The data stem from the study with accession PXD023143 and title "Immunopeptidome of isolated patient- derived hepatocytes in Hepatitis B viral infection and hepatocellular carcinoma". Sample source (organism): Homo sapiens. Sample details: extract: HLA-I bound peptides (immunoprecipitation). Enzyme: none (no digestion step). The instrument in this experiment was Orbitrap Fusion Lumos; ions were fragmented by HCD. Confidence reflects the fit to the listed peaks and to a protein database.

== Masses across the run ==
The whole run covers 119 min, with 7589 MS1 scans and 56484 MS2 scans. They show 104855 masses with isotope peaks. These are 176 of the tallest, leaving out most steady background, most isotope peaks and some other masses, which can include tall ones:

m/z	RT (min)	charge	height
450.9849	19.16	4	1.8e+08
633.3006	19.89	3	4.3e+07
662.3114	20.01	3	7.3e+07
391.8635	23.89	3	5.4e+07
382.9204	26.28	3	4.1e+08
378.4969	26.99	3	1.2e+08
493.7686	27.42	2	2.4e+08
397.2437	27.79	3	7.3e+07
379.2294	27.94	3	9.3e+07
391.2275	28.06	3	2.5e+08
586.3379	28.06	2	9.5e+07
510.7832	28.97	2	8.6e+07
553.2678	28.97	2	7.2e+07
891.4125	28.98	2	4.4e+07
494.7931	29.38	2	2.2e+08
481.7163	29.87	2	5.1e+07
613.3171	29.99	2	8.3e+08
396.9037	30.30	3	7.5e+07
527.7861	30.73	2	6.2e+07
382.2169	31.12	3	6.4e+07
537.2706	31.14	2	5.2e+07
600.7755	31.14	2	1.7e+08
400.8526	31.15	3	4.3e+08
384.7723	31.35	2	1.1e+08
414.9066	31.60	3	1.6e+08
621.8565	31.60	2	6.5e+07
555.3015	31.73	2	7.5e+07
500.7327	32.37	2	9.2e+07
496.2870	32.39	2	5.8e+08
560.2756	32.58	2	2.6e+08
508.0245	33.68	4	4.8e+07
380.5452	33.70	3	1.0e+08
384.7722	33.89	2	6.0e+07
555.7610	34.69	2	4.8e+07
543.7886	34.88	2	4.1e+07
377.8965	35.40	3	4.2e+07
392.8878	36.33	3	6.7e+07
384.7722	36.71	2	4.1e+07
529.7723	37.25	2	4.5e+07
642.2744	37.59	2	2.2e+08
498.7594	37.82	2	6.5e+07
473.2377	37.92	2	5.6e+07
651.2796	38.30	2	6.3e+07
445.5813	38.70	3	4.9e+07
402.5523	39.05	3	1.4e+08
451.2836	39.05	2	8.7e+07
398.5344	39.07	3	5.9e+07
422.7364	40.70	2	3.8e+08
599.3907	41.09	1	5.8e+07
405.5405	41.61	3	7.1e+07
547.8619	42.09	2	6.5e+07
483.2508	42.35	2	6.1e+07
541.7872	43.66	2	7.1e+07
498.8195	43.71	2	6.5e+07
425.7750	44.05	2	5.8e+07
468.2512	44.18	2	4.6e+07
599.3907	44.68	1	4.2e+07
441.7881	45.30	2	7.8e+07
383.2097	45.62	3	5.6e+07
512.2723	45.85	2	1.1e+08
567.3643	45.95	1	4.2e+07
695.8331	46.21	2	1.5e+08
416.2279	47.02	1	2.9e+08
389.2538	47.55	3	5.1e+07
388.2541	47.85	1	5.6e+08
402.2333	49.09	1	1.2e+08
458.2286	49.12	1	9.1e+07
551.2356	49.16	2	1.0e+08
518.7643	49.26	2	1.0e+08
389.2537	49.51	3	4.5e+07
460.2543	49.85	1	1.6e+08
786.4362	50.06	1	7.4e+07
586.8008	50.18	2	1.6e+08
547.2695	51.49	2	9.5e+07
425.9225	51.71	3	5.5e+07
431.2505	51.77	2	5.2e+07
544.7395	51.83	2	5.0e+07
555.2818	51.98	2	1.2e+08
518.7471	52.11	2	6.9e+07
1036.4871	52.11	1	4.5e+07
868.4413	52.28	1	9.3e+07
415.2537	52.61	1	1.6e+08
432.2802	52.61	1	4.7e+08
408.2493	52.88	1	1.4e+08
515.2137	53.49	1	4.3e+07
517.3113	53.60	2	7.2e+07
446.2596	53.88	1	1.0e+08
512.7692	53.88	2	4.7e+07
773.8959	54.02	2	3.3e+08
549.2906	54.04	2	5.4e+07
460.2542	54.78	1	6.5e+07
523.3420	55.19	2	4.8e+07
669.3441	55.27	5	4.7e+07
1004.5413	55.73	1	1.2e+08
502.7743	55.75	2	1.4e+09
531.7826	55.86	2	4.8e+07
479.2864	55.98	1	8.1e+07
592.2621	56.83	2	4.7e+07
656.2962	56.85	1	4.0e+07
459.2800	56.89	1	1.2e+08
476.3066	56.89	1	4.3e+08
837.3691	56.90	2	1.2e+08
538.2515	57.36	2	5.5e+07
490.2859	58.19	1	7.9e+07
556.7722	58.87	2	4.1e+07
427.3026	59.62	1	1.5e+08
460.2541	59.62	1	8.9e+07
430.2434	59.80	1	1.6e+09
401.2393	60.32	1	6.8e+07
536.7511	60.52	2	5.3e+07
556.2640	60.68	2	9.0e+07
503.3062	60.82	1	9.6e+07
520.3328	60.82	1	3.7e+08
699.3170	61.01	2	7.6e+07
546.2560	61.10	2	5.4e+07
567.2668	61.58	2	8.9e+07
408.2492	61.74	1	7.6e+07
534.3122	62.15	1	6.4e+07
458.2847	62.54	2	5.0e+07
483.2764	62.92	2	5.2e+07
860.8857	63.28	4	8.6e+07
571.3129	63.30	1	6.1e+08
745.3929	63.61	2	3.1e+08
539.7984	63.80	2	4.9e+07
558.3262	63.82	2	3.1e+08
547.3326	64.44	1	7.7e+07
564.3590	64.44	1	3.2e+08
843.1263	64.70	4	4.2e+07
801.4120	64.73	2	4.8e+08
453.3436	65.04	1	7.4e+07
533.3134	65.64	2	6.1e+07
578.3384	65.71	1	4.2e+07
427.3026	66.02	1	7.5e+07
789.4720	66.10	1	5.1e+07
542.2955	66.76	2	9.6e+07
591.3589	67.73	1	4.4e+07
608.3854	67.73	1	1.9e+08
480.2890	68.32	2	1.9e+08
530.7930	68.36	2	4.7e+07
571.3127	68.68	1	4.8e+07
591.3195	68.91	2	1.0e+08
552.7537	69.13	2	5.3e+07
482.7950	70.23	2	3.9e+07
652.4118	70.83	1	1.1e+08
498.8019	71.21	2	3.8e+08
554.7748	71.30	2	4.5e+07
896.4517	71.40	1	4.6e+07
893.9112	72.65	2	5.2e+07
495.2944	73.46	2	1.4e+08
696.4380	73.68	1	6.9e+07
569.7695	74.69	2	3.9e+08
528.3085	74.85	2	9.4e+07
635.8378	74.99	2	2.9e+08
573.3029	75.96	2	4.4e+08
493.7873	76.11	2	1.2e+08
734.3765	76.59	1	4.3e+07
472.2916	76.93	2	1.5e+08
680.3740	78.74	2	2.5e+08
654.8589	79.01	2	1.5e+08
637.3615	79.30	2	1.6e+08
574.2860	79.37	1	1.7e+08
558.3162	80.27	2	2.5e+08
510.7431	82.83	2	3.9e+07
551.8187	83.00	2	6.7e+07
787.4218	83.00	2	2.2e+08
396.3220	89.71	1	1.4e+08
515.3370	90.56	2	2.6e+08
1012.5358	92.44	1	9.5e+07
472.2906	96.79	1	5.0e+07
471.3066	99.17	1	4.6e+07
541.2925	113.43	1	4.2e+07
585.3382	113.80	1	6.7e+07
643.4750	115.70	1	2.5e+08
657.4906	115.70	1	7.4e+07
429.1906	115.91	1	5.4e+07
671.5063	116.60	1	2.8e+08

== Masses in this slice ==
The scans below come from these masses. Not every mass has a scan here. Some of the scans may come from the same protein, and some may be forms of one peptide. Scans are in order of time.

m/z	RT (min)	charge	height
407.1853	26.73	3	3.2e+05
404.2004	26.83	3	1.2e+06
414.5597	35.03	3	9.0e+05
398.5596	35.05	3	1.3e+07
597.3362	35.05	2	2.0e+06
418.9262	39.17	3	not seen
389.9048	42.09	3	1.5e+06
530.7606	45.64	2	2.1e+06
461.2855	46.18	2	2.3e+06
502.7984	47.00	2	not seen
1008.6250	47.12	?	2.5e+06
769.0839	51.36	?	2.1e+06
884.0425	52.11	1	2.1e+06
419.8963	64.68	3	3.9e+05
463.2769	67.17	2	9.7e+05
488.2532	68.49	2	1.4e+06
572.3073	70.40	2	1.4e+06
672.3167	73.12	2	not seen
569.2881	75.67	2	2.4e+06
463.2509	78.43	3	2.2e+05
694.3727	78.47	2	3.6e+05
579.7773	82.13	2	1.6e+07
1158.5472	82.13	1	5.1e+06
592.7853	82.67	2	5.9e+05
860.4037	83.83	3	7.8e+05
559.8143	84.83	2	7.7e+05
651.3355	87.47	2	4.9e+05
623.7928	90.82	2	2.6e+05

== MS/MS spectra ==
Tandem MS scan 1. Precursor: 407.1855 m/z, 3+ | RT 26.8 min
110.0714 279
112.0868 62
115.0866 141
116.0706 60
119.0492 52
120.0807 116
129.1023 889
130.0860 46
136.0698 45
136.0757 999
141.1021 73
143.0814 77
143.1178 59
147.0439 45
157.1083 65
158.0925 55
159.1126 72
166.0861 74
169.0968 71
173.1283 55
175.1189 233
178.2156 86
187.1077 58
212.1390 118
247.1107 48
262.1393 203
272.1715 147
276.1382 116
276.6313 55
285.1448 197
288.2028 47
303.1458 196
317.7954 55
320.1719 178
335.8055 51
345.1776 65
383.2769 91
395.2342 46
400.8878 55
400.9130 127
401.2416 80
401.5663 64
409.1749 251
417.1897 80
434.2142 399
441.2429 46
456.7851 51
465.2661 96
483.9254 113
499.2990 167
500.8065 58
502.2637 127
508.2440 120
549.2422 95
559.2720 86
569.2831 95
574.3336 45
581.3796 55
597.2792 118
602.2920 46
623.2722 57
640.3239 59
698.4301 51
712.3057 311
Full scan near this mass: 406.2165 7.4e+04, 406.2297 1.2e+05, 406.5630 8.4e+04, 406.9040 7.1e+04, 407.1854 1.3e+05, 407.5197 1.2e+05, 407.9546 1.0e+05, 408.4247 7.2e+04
Shortlist:
#1 YRNYDVM[Oxidation]KD, probability 99%
Protein: Cytochrome c oxidase subunit 6C (COX6C, P09669)
Identified fragments: immonium Y at 136.0757 | b3 at 434.2142 | b5 at 712.3057 | y3 at 409.1749 | y2 at 262.1393 | b2-NH3 at 303.1458 | b2 at 320.1719 | y4 at 508.2440 | b4 at 597.2792 | a4 at 569.2831 | RNYD internal at 549.2422 | y5-CH4SO at 559.2720 | b3-NH3 at 417.1897 | y3-CH4SO at 345.1776 | immonium R-NH3 at 112.0868 | y5 at 623.2722

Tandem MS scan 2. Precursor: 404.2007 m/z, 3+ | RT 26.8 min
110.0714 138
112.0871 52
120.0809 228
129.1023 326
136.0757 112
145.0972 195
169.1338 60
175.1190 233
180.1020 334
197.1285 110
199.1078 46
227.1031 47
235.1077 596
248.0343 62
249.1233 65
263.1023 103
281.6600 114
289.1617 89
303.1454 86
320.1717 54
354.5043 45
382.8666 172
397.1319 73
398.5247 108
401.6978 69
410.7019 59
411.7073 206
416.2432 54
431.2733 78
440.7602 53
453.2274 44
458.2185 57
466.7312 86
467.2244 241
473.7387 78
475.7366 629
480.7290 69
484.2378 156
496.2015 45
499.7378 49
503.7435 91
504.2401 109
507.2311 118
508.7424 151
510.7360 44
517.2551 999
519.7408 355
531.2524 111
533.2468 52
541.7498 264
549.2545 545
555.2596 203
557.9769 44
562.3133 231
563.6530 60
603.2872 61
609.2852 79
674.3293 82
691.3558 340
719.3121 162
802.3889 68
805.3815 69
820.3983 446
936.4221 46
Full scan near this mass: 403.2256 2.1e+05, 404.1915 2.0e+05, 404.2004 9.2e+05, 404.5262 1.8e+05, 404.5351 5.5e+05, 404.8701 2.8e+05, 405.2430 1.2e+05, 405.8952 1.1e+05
Shortlist:
#1 KDFEEMRKAG, probability 99%
Protein: Cytochrome c oxidase subunit 6C (COX6C, P09669)
Identified fragments: y7 at 820.3983 | y6 at 691.3558 | y9^2+ at 541.7498 | y5 at 562.3133 | immonium F at 120.0809 | y8^2+ at 484.2378 | y5^2+ at 281.6600 | precursor-NH3^3+ at 398.5247 | y6-NH3 at 674.3293 | y4 at 431.2733 | y7-H2O^2+ at 401.6978 | y7-H2O at 802.3889 | y7^2+ at 410.7019 | MRK internal at 416.2432 | immonium R-NH3 at 112.0871 | b2-NH3 at 227.1031 | b7 at 936.4221

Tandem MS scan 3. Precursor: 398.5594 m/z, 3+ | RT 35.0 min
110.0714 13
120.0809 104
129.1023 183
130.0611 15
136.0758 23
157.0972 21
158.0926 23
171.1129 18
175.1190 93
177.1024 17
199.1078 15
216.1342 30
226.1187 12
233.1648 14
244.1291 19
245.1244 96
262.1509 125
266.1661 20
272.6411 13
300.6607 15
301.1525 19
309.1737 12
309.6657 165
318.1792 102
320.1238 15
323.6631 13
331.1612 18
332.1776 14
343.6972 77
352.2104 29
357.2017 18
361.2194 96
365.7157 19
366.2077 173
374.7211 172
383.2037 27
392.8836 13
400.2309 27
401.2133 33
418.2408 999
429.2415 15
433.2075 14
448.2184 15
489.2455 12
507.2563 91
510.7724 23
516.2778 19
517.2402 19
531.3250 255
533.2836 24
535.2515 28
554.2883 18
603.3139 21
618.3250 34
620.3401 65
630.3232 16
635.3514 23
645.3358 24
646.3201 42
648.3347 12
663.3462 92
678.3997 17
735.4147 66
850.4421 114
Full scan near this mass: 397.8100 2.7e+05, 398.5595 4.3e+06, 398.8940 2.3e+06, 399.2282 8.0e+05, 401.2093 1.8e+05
Shortlist:
#1 KSKDGFLGVSR, probability 99%
Protein: Selenoprotein N (SELENON, Q9NZV5)
Identified fragments: y4 at 418.2408 | y5 at 531.3250 | GV-CO internal at 129.1023 | y2 at 262.1509 | y8 at 850.4421 | immonium F at 120.0809 | GFL internal at 318.1792 | y3 at 361.2194 | y2-NH3 at 245.1244 | y1 at 175.1190 | b6 at 663.3462 | y7 at 735.4147 | b6-NH3 at 646.3201 | y4-NH3 at 401.2133 | b2 at 216.1342 | y4-H2O at 400.2309 | y10^2+ at 533.2836 | b6-H2O at 645.3358 | y1-NH3 at 158.0926 | a6 at 635.3514 | GV internal at 157.0972 | y5^2+ at 266.1661 | KD internal at 244.1291 | b5 at 516.2778 | KDG internal at 301.1525 | SKD internal at 331.1612 | LG internal at 171.1129 | y6 at 678.3997 | DGF internal at 320.1238 | b2-NH3 at 199.1078 | KDGF internal at 448.2184 | b6^2+ at 332.1776 | DGFL internal at 433.2075 | precursor-NH3^3+ at 392.8836 | b6-NH3^2+ at 323.6631

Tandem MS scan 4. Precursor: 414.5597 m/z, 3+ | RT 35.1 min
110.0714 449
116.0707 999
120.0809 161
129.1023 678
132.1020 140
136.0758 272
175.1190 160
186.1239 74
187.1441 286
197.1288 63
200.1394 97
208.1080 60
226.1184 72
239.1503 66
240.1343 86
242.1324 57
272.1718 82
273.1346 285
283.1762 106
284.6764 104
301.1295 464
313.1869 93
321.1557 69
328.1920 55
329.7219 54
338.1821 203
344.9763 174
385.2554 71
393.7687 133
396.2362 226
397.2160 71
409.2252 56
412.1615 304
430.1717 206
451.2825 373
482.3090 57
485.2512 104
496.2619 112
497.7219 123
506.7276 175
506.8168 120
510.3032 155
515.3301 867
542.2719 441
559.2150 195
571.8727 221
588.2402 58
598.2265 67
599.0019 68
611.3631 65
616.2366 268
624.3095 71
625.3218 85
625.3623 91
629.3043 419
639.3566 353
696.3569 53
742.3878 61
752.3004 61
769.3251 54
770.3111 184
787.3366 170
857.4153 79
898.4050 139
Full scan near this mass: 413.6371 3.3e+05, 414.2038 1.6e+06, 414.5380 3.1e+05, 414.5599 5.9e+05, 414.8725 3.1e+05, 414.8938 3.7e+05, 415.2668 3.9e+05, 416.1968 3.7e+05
Shortlist:
#1 KQKDLSGFYR, probability 99%
Protein: Nuclear speckle splicing regulatory protein 1 (NSRP1, Q9H0G5)
Identified fragments: y4 at 542.2719 | y5 at 629.3043 | immonium Y at 136.0758 | y2 at 338.1821 | b2-H2O^2+ at 120.0809 | y1 at 175.1190 | y3 at 485.2512 | b2-NH3 at 240.1343 | y7 at 857.4153 | b3 at 385.2554 | y2-NH3 at 321.1557 | b2-H2O at 239.1503 | y6 at 742.3878 | b4-NH3^2+ at 242.1324

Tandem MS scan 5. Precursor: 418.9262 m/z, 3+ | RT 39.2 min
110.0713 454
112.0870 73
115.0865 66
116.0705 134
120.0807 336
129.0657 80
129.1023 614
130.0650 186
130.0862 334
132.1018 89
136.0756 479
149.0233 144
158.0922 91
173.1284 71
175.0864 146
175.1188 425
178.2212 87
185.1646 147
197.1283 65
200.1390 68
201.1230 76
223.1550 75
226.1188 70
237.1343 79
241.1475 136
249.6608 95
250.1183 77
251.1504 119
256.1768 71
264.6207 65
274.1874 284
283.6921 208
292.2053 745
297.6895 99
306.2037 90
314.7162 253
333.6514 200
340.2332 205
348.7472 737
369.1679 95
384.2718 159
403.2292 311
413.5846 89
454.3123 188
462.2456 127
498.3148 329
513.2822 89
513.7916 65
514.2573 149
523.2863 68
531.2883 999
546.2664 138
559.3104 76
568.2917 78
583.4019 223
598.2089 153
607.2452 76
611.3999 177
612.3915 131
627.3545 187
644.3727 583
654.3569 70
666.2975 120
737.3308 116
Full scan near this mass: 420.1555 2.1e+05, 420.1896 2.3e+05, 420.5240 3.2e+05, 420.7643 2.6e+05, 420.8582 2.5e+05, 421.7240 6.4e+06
Shortlist:
#1 RVKNILQEVR, probability 99%
Protein: Kinesin-like protein KIF19 (KIF19, Q2TAC6)
Identified fragments: y4 at 531.2883 | y5 at 644.3727 | y1 at 175.1188 | b2-NH3^2+ at 120.0807 | b4 at 498.3148 | y3 at 403.2292 | y2 at 274.1874 | a5 at 583.4019 | b5 at 611.3999 | b3 at 384.2718 | y4-NH3 at 514.2573 | b4-NH3^2+ at 241.1475 | b5-NH3^2+ at 297.6895 | b4^2+ at 249.6608 | y1-NH3 at 158.0922 | b5^2+ at 306.2037 | y4-H2O at 513.2822 | immonium R-NH3 at 112.0870 | b2 at 256.1768

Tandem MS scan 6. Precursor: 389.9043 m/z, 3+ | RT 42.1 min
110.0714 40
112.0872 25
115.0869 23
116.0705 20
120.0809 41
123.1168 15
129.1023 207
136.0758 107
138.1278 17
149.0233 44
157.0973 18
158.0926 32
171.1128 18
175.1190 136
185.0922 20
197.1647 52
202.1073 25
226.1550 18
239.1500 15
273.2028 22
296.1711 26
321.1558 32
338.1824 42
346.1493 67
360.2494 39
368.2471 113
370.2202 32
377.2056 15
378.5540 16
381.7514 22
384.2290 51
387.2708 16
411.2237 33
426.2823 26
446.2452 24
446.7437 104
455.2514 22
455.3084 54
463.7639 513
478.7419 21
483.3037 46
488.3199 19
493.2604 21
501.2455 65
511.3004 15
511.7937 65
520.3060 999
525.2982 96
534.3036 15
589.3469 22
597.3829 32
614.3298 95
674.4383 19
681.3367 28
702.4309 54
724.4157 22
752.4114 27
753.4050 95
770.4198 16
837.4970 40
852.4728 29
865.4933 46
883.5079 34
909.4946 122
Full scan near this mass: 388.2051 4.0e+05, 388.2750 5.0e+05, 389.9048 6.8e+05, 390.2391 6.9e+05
Shortlist:
#1 KLGVRLYYR, probability 99%
Protein: Retinoblastoma-associated protein (RB1, P06400)
Identified fragments: y8^2+ at 520.3060 | y7^2+ at 463.7639 | GV-CO internal at 129.1023 | y1 at 175.1190 | y7-NH3 at 909.4946 | immonium Y at 136.0758 | y5-NH3 at 753.4050 | y4 at 614.3298 | y3 at 501.2455 | y8-NH3^2+ at 511.7937 | precursor-NH3^3+ at 384.2290 | y2 at 338.1824 | y2-NH3 at 321.1558 | y1-NH3 at 158.0926 | y6-NH3 at 852.4728 | LGVR internal at 426.2823 | immonium R-NH3 at 112.0872 | y7-NH3^2+ at 455.2514 | GV internal at 157.0973 | LG internal at 171.1128 | y5-NH3^2+ at 377.2056

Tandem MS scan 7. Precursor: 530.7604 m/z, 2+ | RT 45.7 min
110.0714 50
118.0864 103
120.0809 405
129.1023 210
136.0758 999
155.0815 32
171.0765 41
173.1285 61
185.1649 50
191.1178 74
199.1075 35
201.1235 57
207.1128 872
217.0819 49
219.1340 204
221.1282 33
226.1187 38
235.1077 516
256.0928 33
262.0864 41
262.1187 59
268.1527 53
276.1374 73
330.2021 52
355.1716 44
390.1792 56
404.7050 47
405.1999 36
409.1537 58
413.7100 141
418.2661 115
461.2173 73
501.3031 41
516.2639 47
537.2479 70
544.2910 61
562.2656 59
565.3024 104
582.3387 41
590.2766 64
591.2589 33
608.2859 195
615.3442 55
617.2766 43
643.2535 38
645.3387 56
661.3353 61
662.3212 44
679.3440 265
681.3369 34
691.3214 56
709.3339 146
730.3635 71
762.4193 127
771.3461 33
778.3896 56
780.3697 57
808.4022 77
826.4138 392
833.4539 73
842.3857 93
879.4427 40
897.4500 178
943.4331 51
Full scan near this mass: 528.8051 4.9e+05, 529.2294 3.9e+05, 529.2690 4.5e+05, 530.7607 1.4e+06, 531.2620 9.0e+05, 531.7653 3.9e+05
Shortlist:
#1 YAFNM[Oxidation]KATV, probability 99%
Protein: Heat shock cognate 71 kDa protein (HSPA8, P11142)
Identified fragments: immonium Y at 136.0758 | a2 at 207.1128 | b2 at 235.1077 | immonium F at 120.0809 | y7 at 826.4138 | y6 at 679.3440 | y2 at 219.1340 | y8 at 897.4500 | y7^2+ at 413.7100 | y7-CH4SO at 762.4193 | y4 at 418.2661 | y5 at 565.3024 | y1 at 118.0864 | b7 at 842.3857 | y7-H2O at 808.4022 | y8-CH4SO at 833.4539 | NM[Oxidation]KA internal at 461.2173 | M[Oxidation]K internal at 276.1374 | FNM[Oxidation]K internal at 537.2479 | y6-H2O at 661.3353 | FN internal at 262.1187 | FNM[Oxidation] internal at 409.1537 | y2-H2O at 201.1235 | b7-CH4SO at 778.3896 | NM[Oxidation]K internal at 390.1792 | y6-CH4SO at 615.3442 | b8 at 943.4331 | y7-H2O^2+ at 404.7050 | y6-NH3 at 662.3212 | NM[Oxidation] internal at 262.0864 | y5-CH4SO at 501.3031 | y8-H2O at 879.4427 | b5 at 643.2535 | y7-NH3^2+ at 405.1999 | b6 at 771.3461

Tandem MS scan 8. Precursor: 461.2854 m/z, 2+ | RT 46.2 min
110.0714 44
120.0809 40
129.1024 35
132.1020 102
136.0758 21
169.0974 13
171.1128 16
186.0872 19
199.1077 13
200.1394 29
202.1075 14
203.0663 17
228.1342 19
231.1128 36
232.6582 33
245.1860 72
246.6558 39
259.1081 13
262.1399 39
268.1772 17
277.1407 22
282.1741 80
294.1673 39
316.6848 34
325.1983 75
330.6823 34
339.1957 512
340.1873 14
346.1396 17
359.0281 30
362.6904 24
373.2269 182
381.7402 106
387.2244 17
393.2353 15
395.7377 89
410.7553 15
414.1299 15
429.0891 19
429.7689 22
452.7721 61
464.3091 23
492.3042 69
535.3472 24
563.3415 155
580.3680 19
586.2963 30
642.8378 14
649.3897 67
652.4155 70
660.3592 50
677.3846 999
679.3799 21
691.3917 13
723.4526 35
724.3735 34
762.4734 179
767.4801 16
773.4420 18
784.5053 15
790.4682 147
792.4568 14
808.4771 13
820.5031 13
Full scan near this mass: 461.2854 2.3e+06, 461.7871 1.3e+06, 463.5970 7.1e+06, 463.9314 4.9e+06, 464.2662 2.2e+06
Shortlist:
#1 HRVVANLL, probability 99%
Protein: Exocyst complex component 3-like protein 2 (EXOC3L2, Q2M3D2)
Identified fragments: b6 at 677.3846 | b6^2+ at 339.1957 | a7 at 762.4734 | b5 at 563.3415 | b7 at 790.4682 | y1 at 132.1020 | b7^2+ at 395.7377 | b5^2+ at 282.1741 | y2 at 245.1860 | b4 at 492.3042 | a6 at 649.3897 | precursor-NH3^2+ at 452.7721 | b6-NH3 at 660.3592 | immonium H at 110.0714 | b4^2+ at 246.6558 | b2 at 294.1673 | b6-NH3^2+ at 330.6823 | NL-CO internal at 200.1394 | a5 at 535.3472 | a4 at 464.3091 | b2-NH3 at 277.1407 | NL internal at 228.1342 | AN internal at 186.0872 | b7-NH3 at 773.4420 | b7-NH3^2+ at 387.2244 | VA internal at 171.1128 | y7-NH3 at 767.4801 | y7 at 784.5053 | b3 at 393.2353

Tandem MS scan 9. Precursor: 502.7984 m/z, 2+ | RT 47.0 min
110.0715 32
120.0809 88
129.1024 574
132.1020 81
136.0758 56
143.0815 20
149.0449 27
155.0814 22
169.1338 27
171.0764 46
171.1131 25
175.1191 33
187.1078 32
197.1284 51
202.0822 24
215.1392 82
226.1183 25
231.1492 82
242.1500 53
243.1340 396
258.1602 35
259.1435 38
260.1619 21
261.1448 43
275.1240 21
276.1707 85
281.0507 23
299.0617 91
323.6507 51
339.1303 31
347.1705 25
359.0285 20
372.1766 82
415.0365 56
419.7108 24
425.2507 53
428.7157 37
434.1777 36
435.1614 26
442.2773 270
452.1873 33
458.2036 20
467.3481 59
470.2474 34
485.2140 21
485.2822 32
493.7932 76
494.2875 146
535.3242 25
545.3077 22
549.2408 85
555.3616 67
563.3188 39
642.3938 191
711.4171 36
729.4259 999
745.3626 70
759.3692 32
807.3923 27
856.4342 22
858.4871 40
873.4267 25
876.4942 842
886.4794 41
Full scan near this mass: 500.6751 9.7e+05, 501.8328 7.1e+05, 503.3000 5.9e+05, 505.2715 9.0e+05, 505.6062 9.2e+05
Shortlist:
#1 KFSSLPLGR, probability 99%
Protein: Nicotinamide N-methyltransferase (NNMT, P40261)
Identified fragments: y7 at 729.4259 | y8 at 876.4942 | y4 at 442.2773 | y6 at 642.3938 | precursor-NH3^2+ at 494.2875 | immonium F at 120.0809 | b2 at 276.1707 | precursor-H2O^2+ at 493.7932 | y5 at 555.3616 | y4-NH3 at 425.2507 | y8-H2O at 858.4871 | b5 at 563.3188 | b2-NH3 at 259.1435 | y7-H2O at 711.4171 | b2-H2O at 258.1602 | y1 at 175.1191 | LG internal at 171.1131 | a5 at 535.3242 | b5-H2O at 545.3077

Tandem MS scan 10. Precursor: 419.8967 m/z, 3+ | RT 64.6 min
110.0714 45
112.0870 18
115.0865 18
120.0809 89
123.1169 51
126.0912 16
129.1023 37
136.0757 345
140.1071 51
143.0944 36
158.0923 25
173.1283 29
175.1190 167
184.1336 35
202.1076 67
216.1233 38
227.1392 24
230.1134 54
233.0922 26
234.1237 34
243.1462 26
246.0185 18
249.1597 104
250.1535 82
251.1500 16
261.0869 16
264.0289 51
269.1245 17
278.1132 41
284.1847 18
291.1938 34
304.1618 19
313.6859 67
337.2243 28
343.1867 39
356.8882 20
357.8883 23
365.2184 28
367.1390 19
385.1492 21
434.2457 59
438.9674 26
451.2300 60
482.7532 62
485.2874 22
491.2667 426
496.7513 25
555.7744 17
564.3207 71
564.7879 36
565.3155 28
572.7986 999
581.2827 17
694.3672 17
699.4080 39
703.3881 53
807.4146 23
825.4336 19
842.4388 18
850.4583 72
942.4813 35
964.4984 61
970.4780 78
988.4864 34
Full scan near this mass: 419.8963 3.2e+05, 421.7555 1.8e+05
Shortlist:
#1 IYNFRIFER, probability 99%
Protein: Ubiquitin-associated domain-containing protein 2 (UBAC2, Q8NBM4)
Identified fragments: y8^2+ at 572.7986 | y7^2+ at 491.2667 | immonium Y at 136.0757 | y1 at 175.1190 | a2 at 249.1597 | immonium F at 120.0809 | y6-NH3 at 850.4583 | y7-NH3^2+ at 482.7532 | y7-NH3 at 964.4984 | y3 at 451.2300 | y6^2+ at 434.2457 | y5-NH3 at 703.3881 | YN internal at 278.1132 | y1-NH3 at 158.0923 | y2 at 304.1618 | immonium R-NH3 at 112.0870 | b5 at 694.3672 | YNFR internal at 581.2827

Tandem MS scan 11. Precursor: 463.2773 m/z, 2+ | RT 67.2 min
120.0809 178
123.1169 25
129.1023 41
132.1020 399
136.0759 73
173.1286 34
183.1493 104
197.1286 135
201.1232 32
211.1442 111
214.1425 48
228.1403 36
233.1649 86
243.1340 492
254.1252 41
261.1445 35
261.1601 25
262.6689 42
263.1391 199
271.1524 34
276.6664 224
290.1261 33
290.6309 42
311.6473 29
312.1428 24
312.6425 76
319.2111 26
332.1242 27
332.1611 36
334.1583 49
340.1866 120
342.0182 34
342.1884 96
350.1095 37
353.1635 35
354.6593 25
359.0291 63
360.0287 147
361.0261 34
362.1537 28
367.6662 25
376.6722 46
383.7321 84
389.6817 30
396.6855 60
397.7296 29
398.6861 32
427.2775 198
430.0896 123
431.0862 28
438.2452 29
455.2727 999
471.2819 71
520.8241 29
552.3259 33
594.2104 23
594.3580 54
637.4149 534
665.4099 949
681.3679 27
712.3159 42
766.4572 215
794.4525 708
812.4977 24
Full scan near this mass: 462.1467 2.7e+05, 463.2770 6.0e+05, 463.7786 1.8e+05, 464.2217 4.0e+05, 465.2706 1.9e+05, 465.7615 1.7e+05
Shortlist:
#1 NRALPLEL, probability 98%
Protein: Protein PRR14L (PRR14L, Q5THK1)
Identified fragments: b4 at 455.2727 | b6 at 665.4099 | b7 at 794.4525 | a6 at 637.4149 | y2-H2O at 243.1340 | y1 at 132.1020 | b5^2+ at 276.6664 | a7 at 766.4572 | a4 at 427.2775 | PLE internal at 340.1866 | LP internal at 211.1442 | LP-CO internal at 183.1493 | b3 at 342.1884 | y4 at 471.2819 | b2-NH3 at 254.1252 | b4^2+ at 228.1403 | y2 at 261.1445 | b2 at 271.1524 | b5 at 552.3259 | b7^2+ at 397.7296 | b4-NH3 at 438.2452

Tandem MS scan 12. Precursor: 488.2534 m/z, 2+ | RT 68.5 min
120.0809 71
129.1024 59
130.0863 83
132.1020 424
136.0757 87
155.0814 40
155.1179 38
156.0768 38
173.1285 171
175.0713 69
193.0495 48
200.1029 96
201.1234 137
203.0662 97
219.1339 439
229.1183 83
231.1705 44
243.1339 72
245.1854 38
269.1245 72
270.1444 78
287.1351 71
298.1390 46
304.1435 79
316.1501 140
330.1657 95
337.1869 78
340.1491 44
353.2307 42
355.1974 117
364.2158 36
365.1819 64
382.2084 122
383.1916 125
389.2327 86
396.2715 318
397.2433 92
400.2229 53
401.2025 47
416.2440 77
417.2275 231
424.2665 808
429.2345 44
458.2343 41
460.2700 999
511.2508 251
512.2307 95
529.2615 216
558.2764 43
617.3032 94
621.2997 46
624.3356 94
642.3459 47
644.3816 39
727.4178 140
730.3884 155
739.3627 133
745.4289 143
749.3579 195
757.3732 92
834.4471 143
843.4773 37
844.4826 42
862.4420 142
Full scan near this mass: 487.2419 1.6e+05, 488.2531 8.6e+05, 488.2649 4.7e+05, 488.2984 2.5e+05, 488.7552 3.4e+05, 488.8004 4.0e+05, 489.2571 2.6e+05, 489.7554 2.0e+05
Shortlist:
#1 QASIEIDSL, probability 50%
#2 QASLEIDSL, probability 50%
Leucine and isoleucine cannot be told apart here.
Protein: Heat shock cognate 71 kDa protein (HSPA8, P11142) (or a close relative)
Identified fragments (best match): y2 at 219.1339 | y1 at 132.1020 | b5-H2O at 511.2508 | b5 at 529.2615 | y3-H2O at 316.1501 | y2-H2O at 201.1234 | b7-H2O at 739.3627 | b4-NH3 at 383.1916 | b4-H2O at 382.2084 | b2 at 200.1029 | b5-NH3 at 512.2307 | SIE internal at 330.1657 | b6-H2O at 624.3356 | b7 at 757.3732 | b3-H2O at 269.1245 | b3 at 287.1351 | b4 at 400.2229 | ASIE internal at 401.2025 | b6 at 642.3459 | y4-H2O at 429.2345 | y5-H2O at 558.2764

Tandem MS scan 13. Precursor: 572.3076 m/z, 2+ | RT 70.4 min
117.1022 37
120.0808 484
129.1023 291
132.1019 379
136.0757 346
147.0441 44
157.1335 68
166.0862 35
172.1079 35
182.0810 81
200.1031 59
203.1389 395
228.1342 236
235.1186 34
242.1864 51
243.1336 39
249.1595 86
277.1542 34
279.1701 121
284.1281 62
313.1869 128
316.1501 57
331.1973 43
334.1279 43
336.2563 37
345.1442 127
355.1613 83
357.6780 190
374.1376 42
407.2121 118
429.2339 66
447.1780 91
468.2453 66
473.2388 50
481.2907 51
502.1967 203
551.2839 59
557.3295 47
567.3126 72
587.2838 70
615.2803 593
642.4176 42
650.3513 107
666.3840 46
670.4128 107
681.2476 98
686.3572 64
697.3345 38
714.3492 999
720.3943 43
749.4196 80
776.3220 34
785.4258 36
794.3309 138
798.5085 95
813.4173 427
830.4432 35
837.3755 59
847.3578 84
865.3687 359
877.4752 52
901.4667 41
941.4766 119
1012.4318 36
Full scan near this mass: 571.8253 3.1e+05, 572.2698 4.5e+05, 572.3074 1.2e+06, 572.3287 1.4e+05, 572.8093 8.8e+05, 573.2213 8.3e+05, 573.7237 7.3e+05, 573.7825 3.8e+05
Shortlist:
#1 M[Oxidation]PEQIVVQAL, probability 99%
Protein: Cohesin subunit SA-1 (STAG1, Q8WVM7)
Identified fragments: b6 at 714.3492 | b5 at 615.2803 | b7 at 813.4173 | y2 at 203.1389 | y1 at 132.1019 | b4 at 502.1967 | y3-H2O at 313.1869 | b8 at 941.4766 | b6-CH4SO at 650.3513 | PEQ internal at 355.1613 | b7-CH4SO at 749.4196 | PEQIV internal at 567.3126 | a5 at 587.2838 | PEQI internal at 468.2453 | a6 at 686.3572 | b5-CH4SO at 551.2839 | b8-CH4SO at 877.4752 | PEQIVV internal at 666.3840 | y3 at 331.1973 | b3 at 374.1376 | y6 at 642.4176 | a7 at 785.4258

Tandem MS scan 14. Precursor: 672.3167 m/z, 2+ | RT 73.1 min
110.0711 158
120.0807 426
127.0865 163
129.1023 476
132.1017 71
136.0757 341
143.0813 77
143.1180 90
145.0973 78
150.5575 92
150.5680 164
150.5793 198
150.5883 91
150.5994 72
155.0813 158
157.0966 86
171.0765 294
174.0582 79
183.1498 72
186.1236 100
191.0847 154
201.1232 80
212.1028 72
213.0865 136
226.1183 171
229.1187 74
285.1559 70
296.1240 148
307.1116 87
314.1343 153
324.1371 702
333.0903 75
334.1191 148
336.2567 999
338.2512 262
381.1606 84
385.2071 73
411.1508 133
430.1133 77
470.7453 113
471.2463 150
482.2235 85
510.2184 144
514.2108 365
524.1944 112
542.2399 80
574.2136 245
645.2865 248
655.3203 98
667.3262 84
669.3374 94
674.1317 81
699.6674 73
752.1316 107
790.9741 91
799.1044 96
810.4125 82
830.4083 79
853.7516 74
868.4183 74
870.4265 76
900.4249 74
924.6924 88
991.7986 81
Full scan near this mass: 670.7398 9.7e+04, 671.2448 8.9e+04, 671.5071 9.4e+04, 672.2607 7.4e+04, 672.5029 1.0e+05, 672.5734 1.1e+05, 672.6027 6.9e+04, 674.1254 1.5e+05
Shortlist: no reliable match

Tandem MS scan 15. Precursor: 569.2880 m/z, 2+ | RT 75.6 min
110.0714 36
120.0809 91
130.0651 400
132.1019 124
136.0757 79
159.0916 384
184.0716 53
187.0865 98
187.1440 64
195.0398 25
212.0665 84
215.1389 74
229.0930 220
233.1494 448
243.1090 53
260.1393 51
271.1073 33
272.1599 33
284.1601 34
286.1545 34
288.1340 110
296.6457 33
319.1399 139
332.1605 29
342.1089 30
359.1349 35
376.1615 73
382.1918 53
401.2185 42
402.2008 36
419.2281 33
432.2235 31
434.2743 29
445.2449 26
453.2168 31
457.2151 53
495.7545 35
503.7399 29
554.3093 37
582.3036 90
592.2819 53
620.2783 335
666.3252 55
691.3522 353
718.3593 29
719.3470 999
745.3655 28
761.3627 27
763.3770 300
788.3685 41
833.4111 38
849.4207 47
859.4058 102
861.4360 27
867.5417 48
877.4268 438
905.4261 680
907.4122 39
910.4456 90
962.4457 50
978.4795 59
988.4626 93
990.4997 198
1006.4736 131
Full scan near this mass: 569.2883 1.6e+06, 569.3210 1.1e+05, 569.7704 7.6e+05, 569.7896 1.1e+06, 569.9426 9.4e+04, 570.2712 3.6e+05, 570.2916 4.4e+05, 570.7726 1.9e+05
Shortlist:
#1 DRNAYVWTL, probability 99%
Protein: Actin-related protein 2/3 complex subunit 1B (ARPC1B, O15143)
Identified fragments: b6 at 719.3470 | b7 at 905.4261 | y2 at 233.1494 | a7 at 877.4268 | immonium W at 159.0916 | a6 at 691.3522 | b5 at 620.2783 | b8 at 1006.4736 | y1 at 132.1019 | WT internal at 288.1340 | b8-H2O at 988.4626 | immonium Y at 136.0757 | y2-H2O at 215.1389 | a8 at 978.4795 | b4 at 457.2151 | a5 at 592.2819 | WT-CO internal at 260.1393 | y7-NH3 at 849.4207 | y3-H2O at 401.2185 | VW internal at 286.1545 | y3 at 419.2281 | b7^2+ at 453.2168 | b8^2+ at 503.7399

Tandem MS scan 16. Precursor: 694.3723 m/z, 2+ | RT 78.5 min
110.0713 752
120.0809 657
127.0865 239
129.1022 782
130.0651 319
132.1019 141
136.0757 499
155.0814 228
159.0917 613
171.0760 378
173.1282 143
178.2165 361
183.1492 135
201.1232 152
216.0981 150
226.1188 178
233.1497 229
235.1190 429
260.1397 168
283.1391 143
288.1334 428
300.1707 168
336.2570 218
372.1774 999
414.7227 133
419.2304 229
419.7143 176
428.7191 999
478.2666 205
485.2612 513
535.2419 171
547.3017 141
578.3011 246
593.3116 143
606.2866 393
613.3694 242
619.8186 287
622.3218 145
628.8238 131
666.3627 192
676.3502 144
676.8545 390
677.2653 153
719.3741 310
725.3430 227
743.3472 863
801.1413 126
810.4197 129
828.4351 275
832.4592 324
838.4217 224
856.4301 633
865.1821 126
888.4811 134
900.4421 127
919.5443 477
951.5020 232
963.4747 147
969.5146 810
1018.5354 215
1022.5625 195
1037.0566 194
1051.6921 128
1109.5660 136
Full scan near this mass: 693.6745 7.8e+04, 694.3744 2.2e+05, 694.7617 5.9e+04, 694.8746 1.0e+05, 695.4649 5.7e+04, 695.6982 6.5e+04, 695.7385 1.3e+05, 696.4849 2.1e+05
Shortlist:
#1 HPELEHIIWTL, probability 99%
Protein: Retinoblastoma-associated protein (RB1, P06400)
Identified fragments: b6^2+ at 372.1774 | b7^2+ at 428.7191 | b6 at 743.3472 | b8 at 969.5146 | immonium H at 110.0713 | b7 at 856.4301 | immonium W at 159.0917 | b8^2+ at 485.2612 | b2 at 235.1190 | WT internal at 288.1334 | b5 at 606.2866 | PELEHI internal at 719.3741 | b10-H2O^2+ at 619.8186 | a7 at 828.4351 | b9^2+ at 578.3011 | b8-H2O at 951.5020 | y2 at 233.1497 | y3 at 419.2304 | b6-H2O at 725.3430 | b7-H2O at 838.4217 | b7-H2O^2+ at 419.7143 | WT-CO internal at 260.1397 | IW internal at 300.1707 | y1 at 132.1019 | b10^2+ at 628.8238

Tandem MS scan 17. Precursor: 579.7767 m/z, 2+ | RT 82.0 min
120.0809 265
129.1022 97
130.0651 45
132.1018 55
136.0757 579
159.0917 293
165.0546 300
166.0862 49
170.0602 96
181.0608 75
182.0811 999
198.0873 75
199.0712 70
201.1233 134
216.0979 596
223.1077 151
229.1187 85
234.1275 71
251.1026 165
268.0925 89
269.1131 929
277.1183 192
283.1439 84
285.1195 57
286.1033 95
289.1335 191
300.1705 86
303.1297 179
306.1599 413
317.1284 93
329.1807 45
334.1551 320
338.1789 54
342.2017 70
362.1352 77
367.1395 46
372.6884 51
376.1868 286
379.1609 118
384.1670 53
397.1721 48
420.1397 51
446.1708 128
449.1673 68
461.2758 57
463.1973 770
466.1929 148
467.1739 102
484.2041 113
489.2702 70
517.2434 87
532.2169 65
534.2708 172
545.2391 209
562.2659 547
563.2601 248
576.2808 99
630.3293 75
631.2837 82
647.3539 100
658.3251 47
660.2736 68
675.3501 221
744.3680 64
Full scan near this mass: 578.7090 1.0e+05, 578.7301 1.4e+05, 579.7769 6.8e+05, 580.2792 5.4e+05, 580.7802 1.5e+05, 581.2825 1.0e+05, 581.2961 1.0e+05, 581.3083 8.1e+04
Shortlist:
#1 WFEVISQSY, probability 99%
Protein: Nicotinamide N-methyltransferase (NNMT, P40261)
Identified fragments: y1 at 182.0811 | y2 at 269.1131 | b3 at 463.1973 | SQ internal at 216.0979 | immonium Y at 136.0757 | b4 at 562.2659 | a2 at 306.1599 | b2 at 334.1551 | immonium W at 159.0917 | FEV internal at 376.1868 | immonium F at 120.0809 | b5 at 675.3501 | FE internal at 277.1183 | SQS internal at 303.1297 | a4 at 534.2708 | y2-H2O at 251.1026 | y4-H2O at 466.1929 | IS internal at 201.1233 | y3-H2O at 379.1609 | y4 at 484.2041 | y4-NH3 at 467.1739 | a5 at 647.3539 | EV internal at 229.1187 | SQ-H2O internal at 198.0873 | EVI internal at 342.2017 | FEVI internal at 489.2702 | b6-H2O at 744.3680 | SQS-H2O internal at 285.1195 | y3 at 397.1721 | ISQ internal at 329.1807

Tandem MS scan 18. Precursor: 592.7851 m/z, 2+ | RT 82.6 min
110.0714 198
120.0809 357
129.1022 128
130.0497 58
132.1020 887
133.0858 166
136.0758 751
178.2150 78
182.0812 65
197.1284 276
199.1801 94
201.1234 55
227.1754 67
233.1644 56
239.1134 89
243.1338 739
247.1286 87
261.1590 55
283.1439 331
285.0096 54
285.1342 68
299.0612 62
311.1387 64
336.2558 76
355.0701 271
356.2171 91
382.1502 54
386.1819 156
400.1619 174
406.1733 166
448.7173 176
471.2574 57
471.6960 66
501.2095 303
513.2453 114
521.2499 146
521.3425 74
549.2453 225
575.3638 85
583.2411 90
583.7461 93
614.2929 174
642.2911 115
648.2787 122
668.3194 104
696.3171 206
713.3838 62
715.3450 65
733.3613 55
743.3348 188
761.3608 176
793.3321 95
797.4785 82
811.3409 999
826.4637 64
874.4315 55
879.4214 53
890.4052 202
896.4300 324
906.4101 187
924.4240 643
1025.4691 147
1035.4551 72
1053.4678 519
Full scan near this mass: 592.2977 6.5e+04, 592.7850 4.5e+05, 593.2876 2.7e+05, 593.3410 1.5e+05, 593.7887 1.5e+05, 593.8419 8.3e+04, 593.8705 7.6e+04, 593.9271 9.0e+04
Shortlist:
#1 YFTHFDLEL, probability 99%
Protein: Mannan-binding lectin serine protease 2 (MASP2, O00187)
Identified fragments: b6 at 811.3409 | y1 at 132.1020 | immonium Y at 136.0758 | y2-H2O at 243.1338 | b7 at 924.4240 | b8 at 1053.4678 | immonium F at 120.0809 | a2 at 283.1439 | a7 at 896.4300 | THFD internal at 501.2095 | b4 at 549.2453 | b5 at 696.3171 | immonium H at 110.0714 | b7-H2O at 906.4101 | HFD internal at 400.1619 | b6^2+ at 406.1733 | FTH internal at 386.1819 | a8 at 1025.4691 | a4 at 521.2499 | HFDL internal at 513.2453 | a5 at 668.3194 | b6-H2O at 793.3321 | y3-H2O at 356.2171 | TH internal at 239.1134 | b8-H2O at 1035.4551 | HF internal at 285.1342 | b2 at 311.1387 | y7 at 874.4315

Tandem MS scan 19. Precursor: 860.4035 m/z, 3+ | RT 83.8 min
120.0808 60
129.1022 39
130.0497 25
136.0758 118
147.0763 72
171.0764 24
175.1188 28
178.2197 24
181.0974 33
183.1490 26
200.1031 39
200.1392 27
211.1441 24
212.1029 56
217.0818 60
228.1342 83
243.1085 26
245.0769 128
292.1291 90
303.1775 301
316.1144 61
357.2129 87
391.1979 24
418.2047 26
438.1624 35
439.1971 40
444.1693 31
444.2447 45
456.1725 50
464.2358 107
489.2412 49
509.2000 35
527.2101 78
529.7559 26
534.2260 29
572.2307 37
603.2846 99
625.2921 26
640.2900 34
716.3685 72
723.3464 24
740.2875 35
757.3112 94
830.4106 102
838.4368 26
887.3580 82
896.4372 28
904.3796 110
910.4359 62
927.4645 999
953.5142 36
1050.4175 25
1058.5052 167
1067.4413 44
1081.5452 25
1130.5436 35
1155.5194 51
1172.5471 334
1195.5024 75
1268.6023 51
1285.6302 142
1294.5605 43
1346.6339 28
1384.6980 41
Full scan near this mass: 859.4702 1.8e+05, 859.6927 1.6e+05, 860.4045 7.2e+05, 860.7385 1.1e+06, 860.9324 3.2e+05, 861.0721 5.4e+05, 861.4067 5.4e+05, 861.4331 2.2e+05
Shortlist: not identified

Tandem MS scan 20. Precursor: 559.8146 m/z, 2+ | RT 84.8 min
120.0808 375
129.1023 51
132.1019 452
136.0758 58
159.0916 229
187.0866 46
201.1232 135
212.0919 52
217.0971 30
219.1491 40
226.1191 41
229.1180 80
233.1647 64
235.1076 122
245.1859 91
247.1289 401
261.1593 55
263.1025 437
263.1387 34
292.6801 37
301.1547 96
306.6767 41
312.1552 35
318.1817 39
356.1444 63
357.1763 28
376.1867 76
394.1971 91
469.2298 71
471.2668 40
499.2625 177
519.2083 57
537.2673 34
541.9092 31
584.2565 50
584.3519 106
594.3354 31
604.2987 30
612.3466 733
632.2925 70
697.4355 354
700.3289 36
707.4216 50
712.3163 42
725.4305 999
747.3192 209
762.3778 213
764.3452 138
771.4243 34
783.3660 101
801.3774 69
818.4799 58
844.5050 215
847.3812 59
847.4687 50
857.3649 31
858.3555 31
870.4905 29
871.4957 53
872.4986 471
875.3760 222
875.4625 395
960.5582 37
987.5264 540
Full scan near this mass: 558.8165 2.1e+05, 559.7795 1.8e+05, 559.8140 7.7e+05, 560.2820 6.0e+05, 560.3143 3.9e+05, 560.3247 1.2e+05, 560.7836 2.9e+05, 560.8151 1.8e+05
Shortlist:
#1 ERNVLIFDL, probability 99%
Protein: Heat shock cognate 71 kDa protein (HSPA8, P11142) (or a close relative)
Identified fragments: b6 at 725.4305 | b5 at 612.3466 | b8 at 987.5264 | b7 at 872.4986 | y1 at 132.1019 | FD internal at 263.1025 | y2 at 247.1289 | immonium F at 120.0808 | a6 at 697.4355 | a7 at 844.5050 | b4 at 499.2625 | FD-CO internal at 235.1076 | a5 at 584.3519 | y3 at 394.1971 | y2-H2O at 229.1180 | y3-H2O at 376.1867 | IF-CO internal at 233.1647 | IF internal at 261.1593 | b6-H2O at 707.4216 | b5^2+ at 306.6767 | a4 at 471.2668 | b5-H2O at 594.3354

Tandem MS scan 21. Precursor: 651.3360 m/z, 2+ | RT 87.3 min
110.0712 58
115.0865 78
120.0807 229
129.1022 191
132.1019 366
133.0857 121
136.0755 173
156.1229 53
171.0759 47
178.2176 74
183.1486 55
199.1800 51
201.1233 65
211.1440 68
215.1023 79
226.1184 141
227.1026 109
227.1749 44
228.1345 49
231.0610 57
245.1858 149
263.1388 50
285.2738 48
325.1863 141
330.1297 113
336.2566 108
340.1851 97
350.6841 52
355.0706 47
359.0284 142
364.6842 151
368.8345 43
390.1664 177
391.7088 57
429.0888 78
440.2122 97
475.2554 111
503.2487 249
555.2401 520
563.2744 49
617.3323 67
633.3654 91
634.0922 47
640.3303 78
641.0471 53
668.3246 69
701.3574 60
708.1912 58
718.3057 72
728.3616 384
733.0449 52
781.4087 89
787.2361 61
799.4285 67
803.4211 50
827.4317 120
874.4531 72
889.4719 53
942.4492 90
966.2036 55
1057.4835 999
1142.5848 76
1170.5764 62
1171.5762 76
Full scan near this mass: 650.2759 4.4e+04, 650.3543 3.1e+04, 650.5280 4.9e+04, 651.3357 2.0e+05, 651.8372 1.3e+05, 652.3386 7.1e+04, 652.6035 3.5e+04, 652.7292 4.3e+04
Shortlist:
#1 LPEYPQVDDLL, probability 98%
Protein: Translation initiation factor eIF2B subunit delta (EIF2B4, Q9UI10)
Identified fragments: b9 at 1057.4835 | PQVDD internal at 555.2401 | b6 at 728.3616 | y1 at 132.1019 | b4 at 503.2487 | PEY internal at 390.1664 | immonium Y at 136.0755 | y2 at 245.1858 | PQV internal at 325.1863 | b7 at 827.4317 | VDD internal at 330.1297 | a4 at 475.2554 | PQVD internal at 440.2122 | b3 at 340.1851 | b8 at 942.4492 | y7-H2O at 781.4087 | b10 M+1 at 1171.5762 | PQVDDL internal at 668.3246 | b2 at 211.1440 | y7 at 799.4285 | b10 at 1170.5764 | a2 at 183.1486 | y2-H2O at 227.1749

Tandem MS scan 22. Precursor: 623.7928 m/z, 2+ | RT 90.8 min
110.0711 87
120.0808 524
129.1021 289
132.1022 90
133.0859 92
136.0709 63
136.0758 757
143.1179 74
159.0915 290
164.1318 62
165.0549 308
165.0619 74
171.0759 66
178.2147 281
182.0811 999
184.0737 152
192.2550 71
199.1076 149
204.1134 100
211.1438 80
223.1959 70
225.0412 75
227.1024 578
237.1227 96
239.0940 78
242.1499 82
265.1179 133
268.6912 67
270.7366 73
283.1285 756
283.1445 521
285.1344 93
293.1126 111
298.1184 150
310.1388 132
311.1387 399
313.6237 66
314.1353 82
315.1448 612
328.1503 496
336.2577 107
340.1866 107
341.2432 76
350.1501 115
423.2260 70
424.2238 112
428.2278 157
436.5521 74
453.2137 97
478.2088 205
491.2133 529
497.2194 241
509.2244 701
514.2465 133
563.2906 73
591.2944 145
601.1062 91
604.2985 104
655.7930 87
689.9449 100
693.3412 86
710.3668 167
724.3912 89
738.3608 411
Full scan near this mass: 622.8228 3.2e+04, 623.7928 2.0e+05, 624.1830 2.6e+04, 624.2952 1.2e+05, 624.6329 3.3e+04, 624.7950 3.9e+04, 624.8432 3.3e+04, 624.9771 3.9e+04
Shortlist:
#1 FYWQLPETY, probability 98%
Protein: Basement membrane-specific heparan sulfate proteoglycan core protein (HSPG2, P98160)
Identified fragments: y1 at 182.0811 | immonium Y at 136.0758 | y2 at 283.1285 | y4 at 509.2244 | WQ internal at 315.1448 | PE internal at 227.1024 | y4-H2O at 491.2133 | immonium F at 120.0808 | a2 at 283.1445 | PET internal at 328.1503 | b5 at 738.3608 | b2 at 311.1387 | immonium W at 159.0915 | b3 at 497.2194 | YWQ internal at 478.2088 | a5 at 710.3668 | WQL internal at 428.2278 | PE-CO internal at 199.1076 | YWQL internal at 591.2944 | y2-H2O at 265.1179 | PET-H2O internal at 310.1388 | YW internal at 350.1501 | LPE internal at 340.1866 | y5-H2O at 604.2985 | QL internal at 242.1499 | LP internal at 211.1438

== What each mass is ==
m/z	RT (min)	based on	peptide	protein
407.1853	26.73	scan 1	YRNYDVM[Oxidation]KD	COX6C
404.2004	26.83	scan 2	KDFEEMRKAG	COX6C
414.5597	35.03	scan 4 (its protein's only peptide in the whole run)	KQKDLSGFYR	NSRP1 (rests on one peptide)
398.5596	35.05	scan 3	KSKDGFLGVSR	SELENON
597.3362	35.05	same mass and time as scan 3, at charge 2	KSKDGFLGVSR	SELENON
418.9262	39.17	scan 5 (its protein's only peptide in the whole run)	RVKNILQEVR	KIF19 (rests on one peptide)
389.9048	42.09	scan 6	KLGVRLYYR	RB1
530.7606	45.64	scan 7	YAFNM[Oxidation]KATV	HSPA8
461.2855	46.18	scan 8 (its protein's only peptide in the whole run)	HRVVANLL	EXOC3L2 (rests on one peptide)
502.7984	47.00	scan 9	KFSSLPLGR	NNMT
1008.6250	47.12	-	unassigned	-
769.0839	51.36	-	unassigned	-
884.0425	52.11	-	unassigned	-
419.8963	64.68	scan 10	IYNFRIFER	UBAC2
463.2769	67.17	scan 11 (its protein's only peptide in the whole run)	NRALPLEL	PRR14L (rests on one peptide)
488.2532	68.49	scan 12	QASIEIDSL (I or L uncertain)	HSPA8 (or a close relative)
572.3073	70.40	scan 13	M[Oxidation]PEQIVVQAL	STAG1
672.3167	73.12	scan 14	unassigned	-
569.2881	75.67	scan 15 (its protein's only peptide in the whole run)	DRNAYVWTL	ARPC1B (rests on one peptide)
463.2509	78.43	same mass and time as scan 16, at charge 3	HPELEHIIWTL	RB1
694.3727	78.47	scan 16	HPELEHIIWTL	RB1
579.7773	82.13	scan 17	WFEVISQSY	NNMT
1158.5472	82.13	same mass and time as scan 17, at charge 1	WFEVISQSY	NNMT
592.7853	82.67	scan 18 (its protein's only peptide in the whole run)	YFTHFDLEL	MASP2 (rests on one peptide)
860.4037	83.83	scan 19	unassigned	-
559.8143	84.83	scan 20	ERNVLIFDL	HSPA8 (or a close relative)
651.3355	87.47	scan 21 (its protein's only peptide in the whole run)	LPEYPQVDDLL	EIF2B4 (rests on one peptide)
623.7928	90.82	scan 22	FYWQLPETY	HSPG2

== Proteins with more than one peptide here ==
- Scans 1 and 2: 2 peptides of Cytochrome c oxidase subunit 6C (COX6C, P09669). These scans cover residues 53-69 of its 75 residues.
- Scans 6 and 16: 2 peptides of Retinoblastoma-associated protein (RB1, P06400). These scans cover residues 447-455 and 673-683 of its 928 residues.
- Scans 7, 12 and 20: 3 peptides of Heat shock cognate 71 kDa protein (HSPA8, P11142). These scans cover residues 192-200, 279-287 and 545-553 of its 646 residues. 2 of the peptides could also come from a close relative.
- Scans 9 and 17: 2 peptides of Nicotinamide N-methyltransferase (NNMT, P40261). These scans cover residues 210-218 and 234-242 of its 264 residues.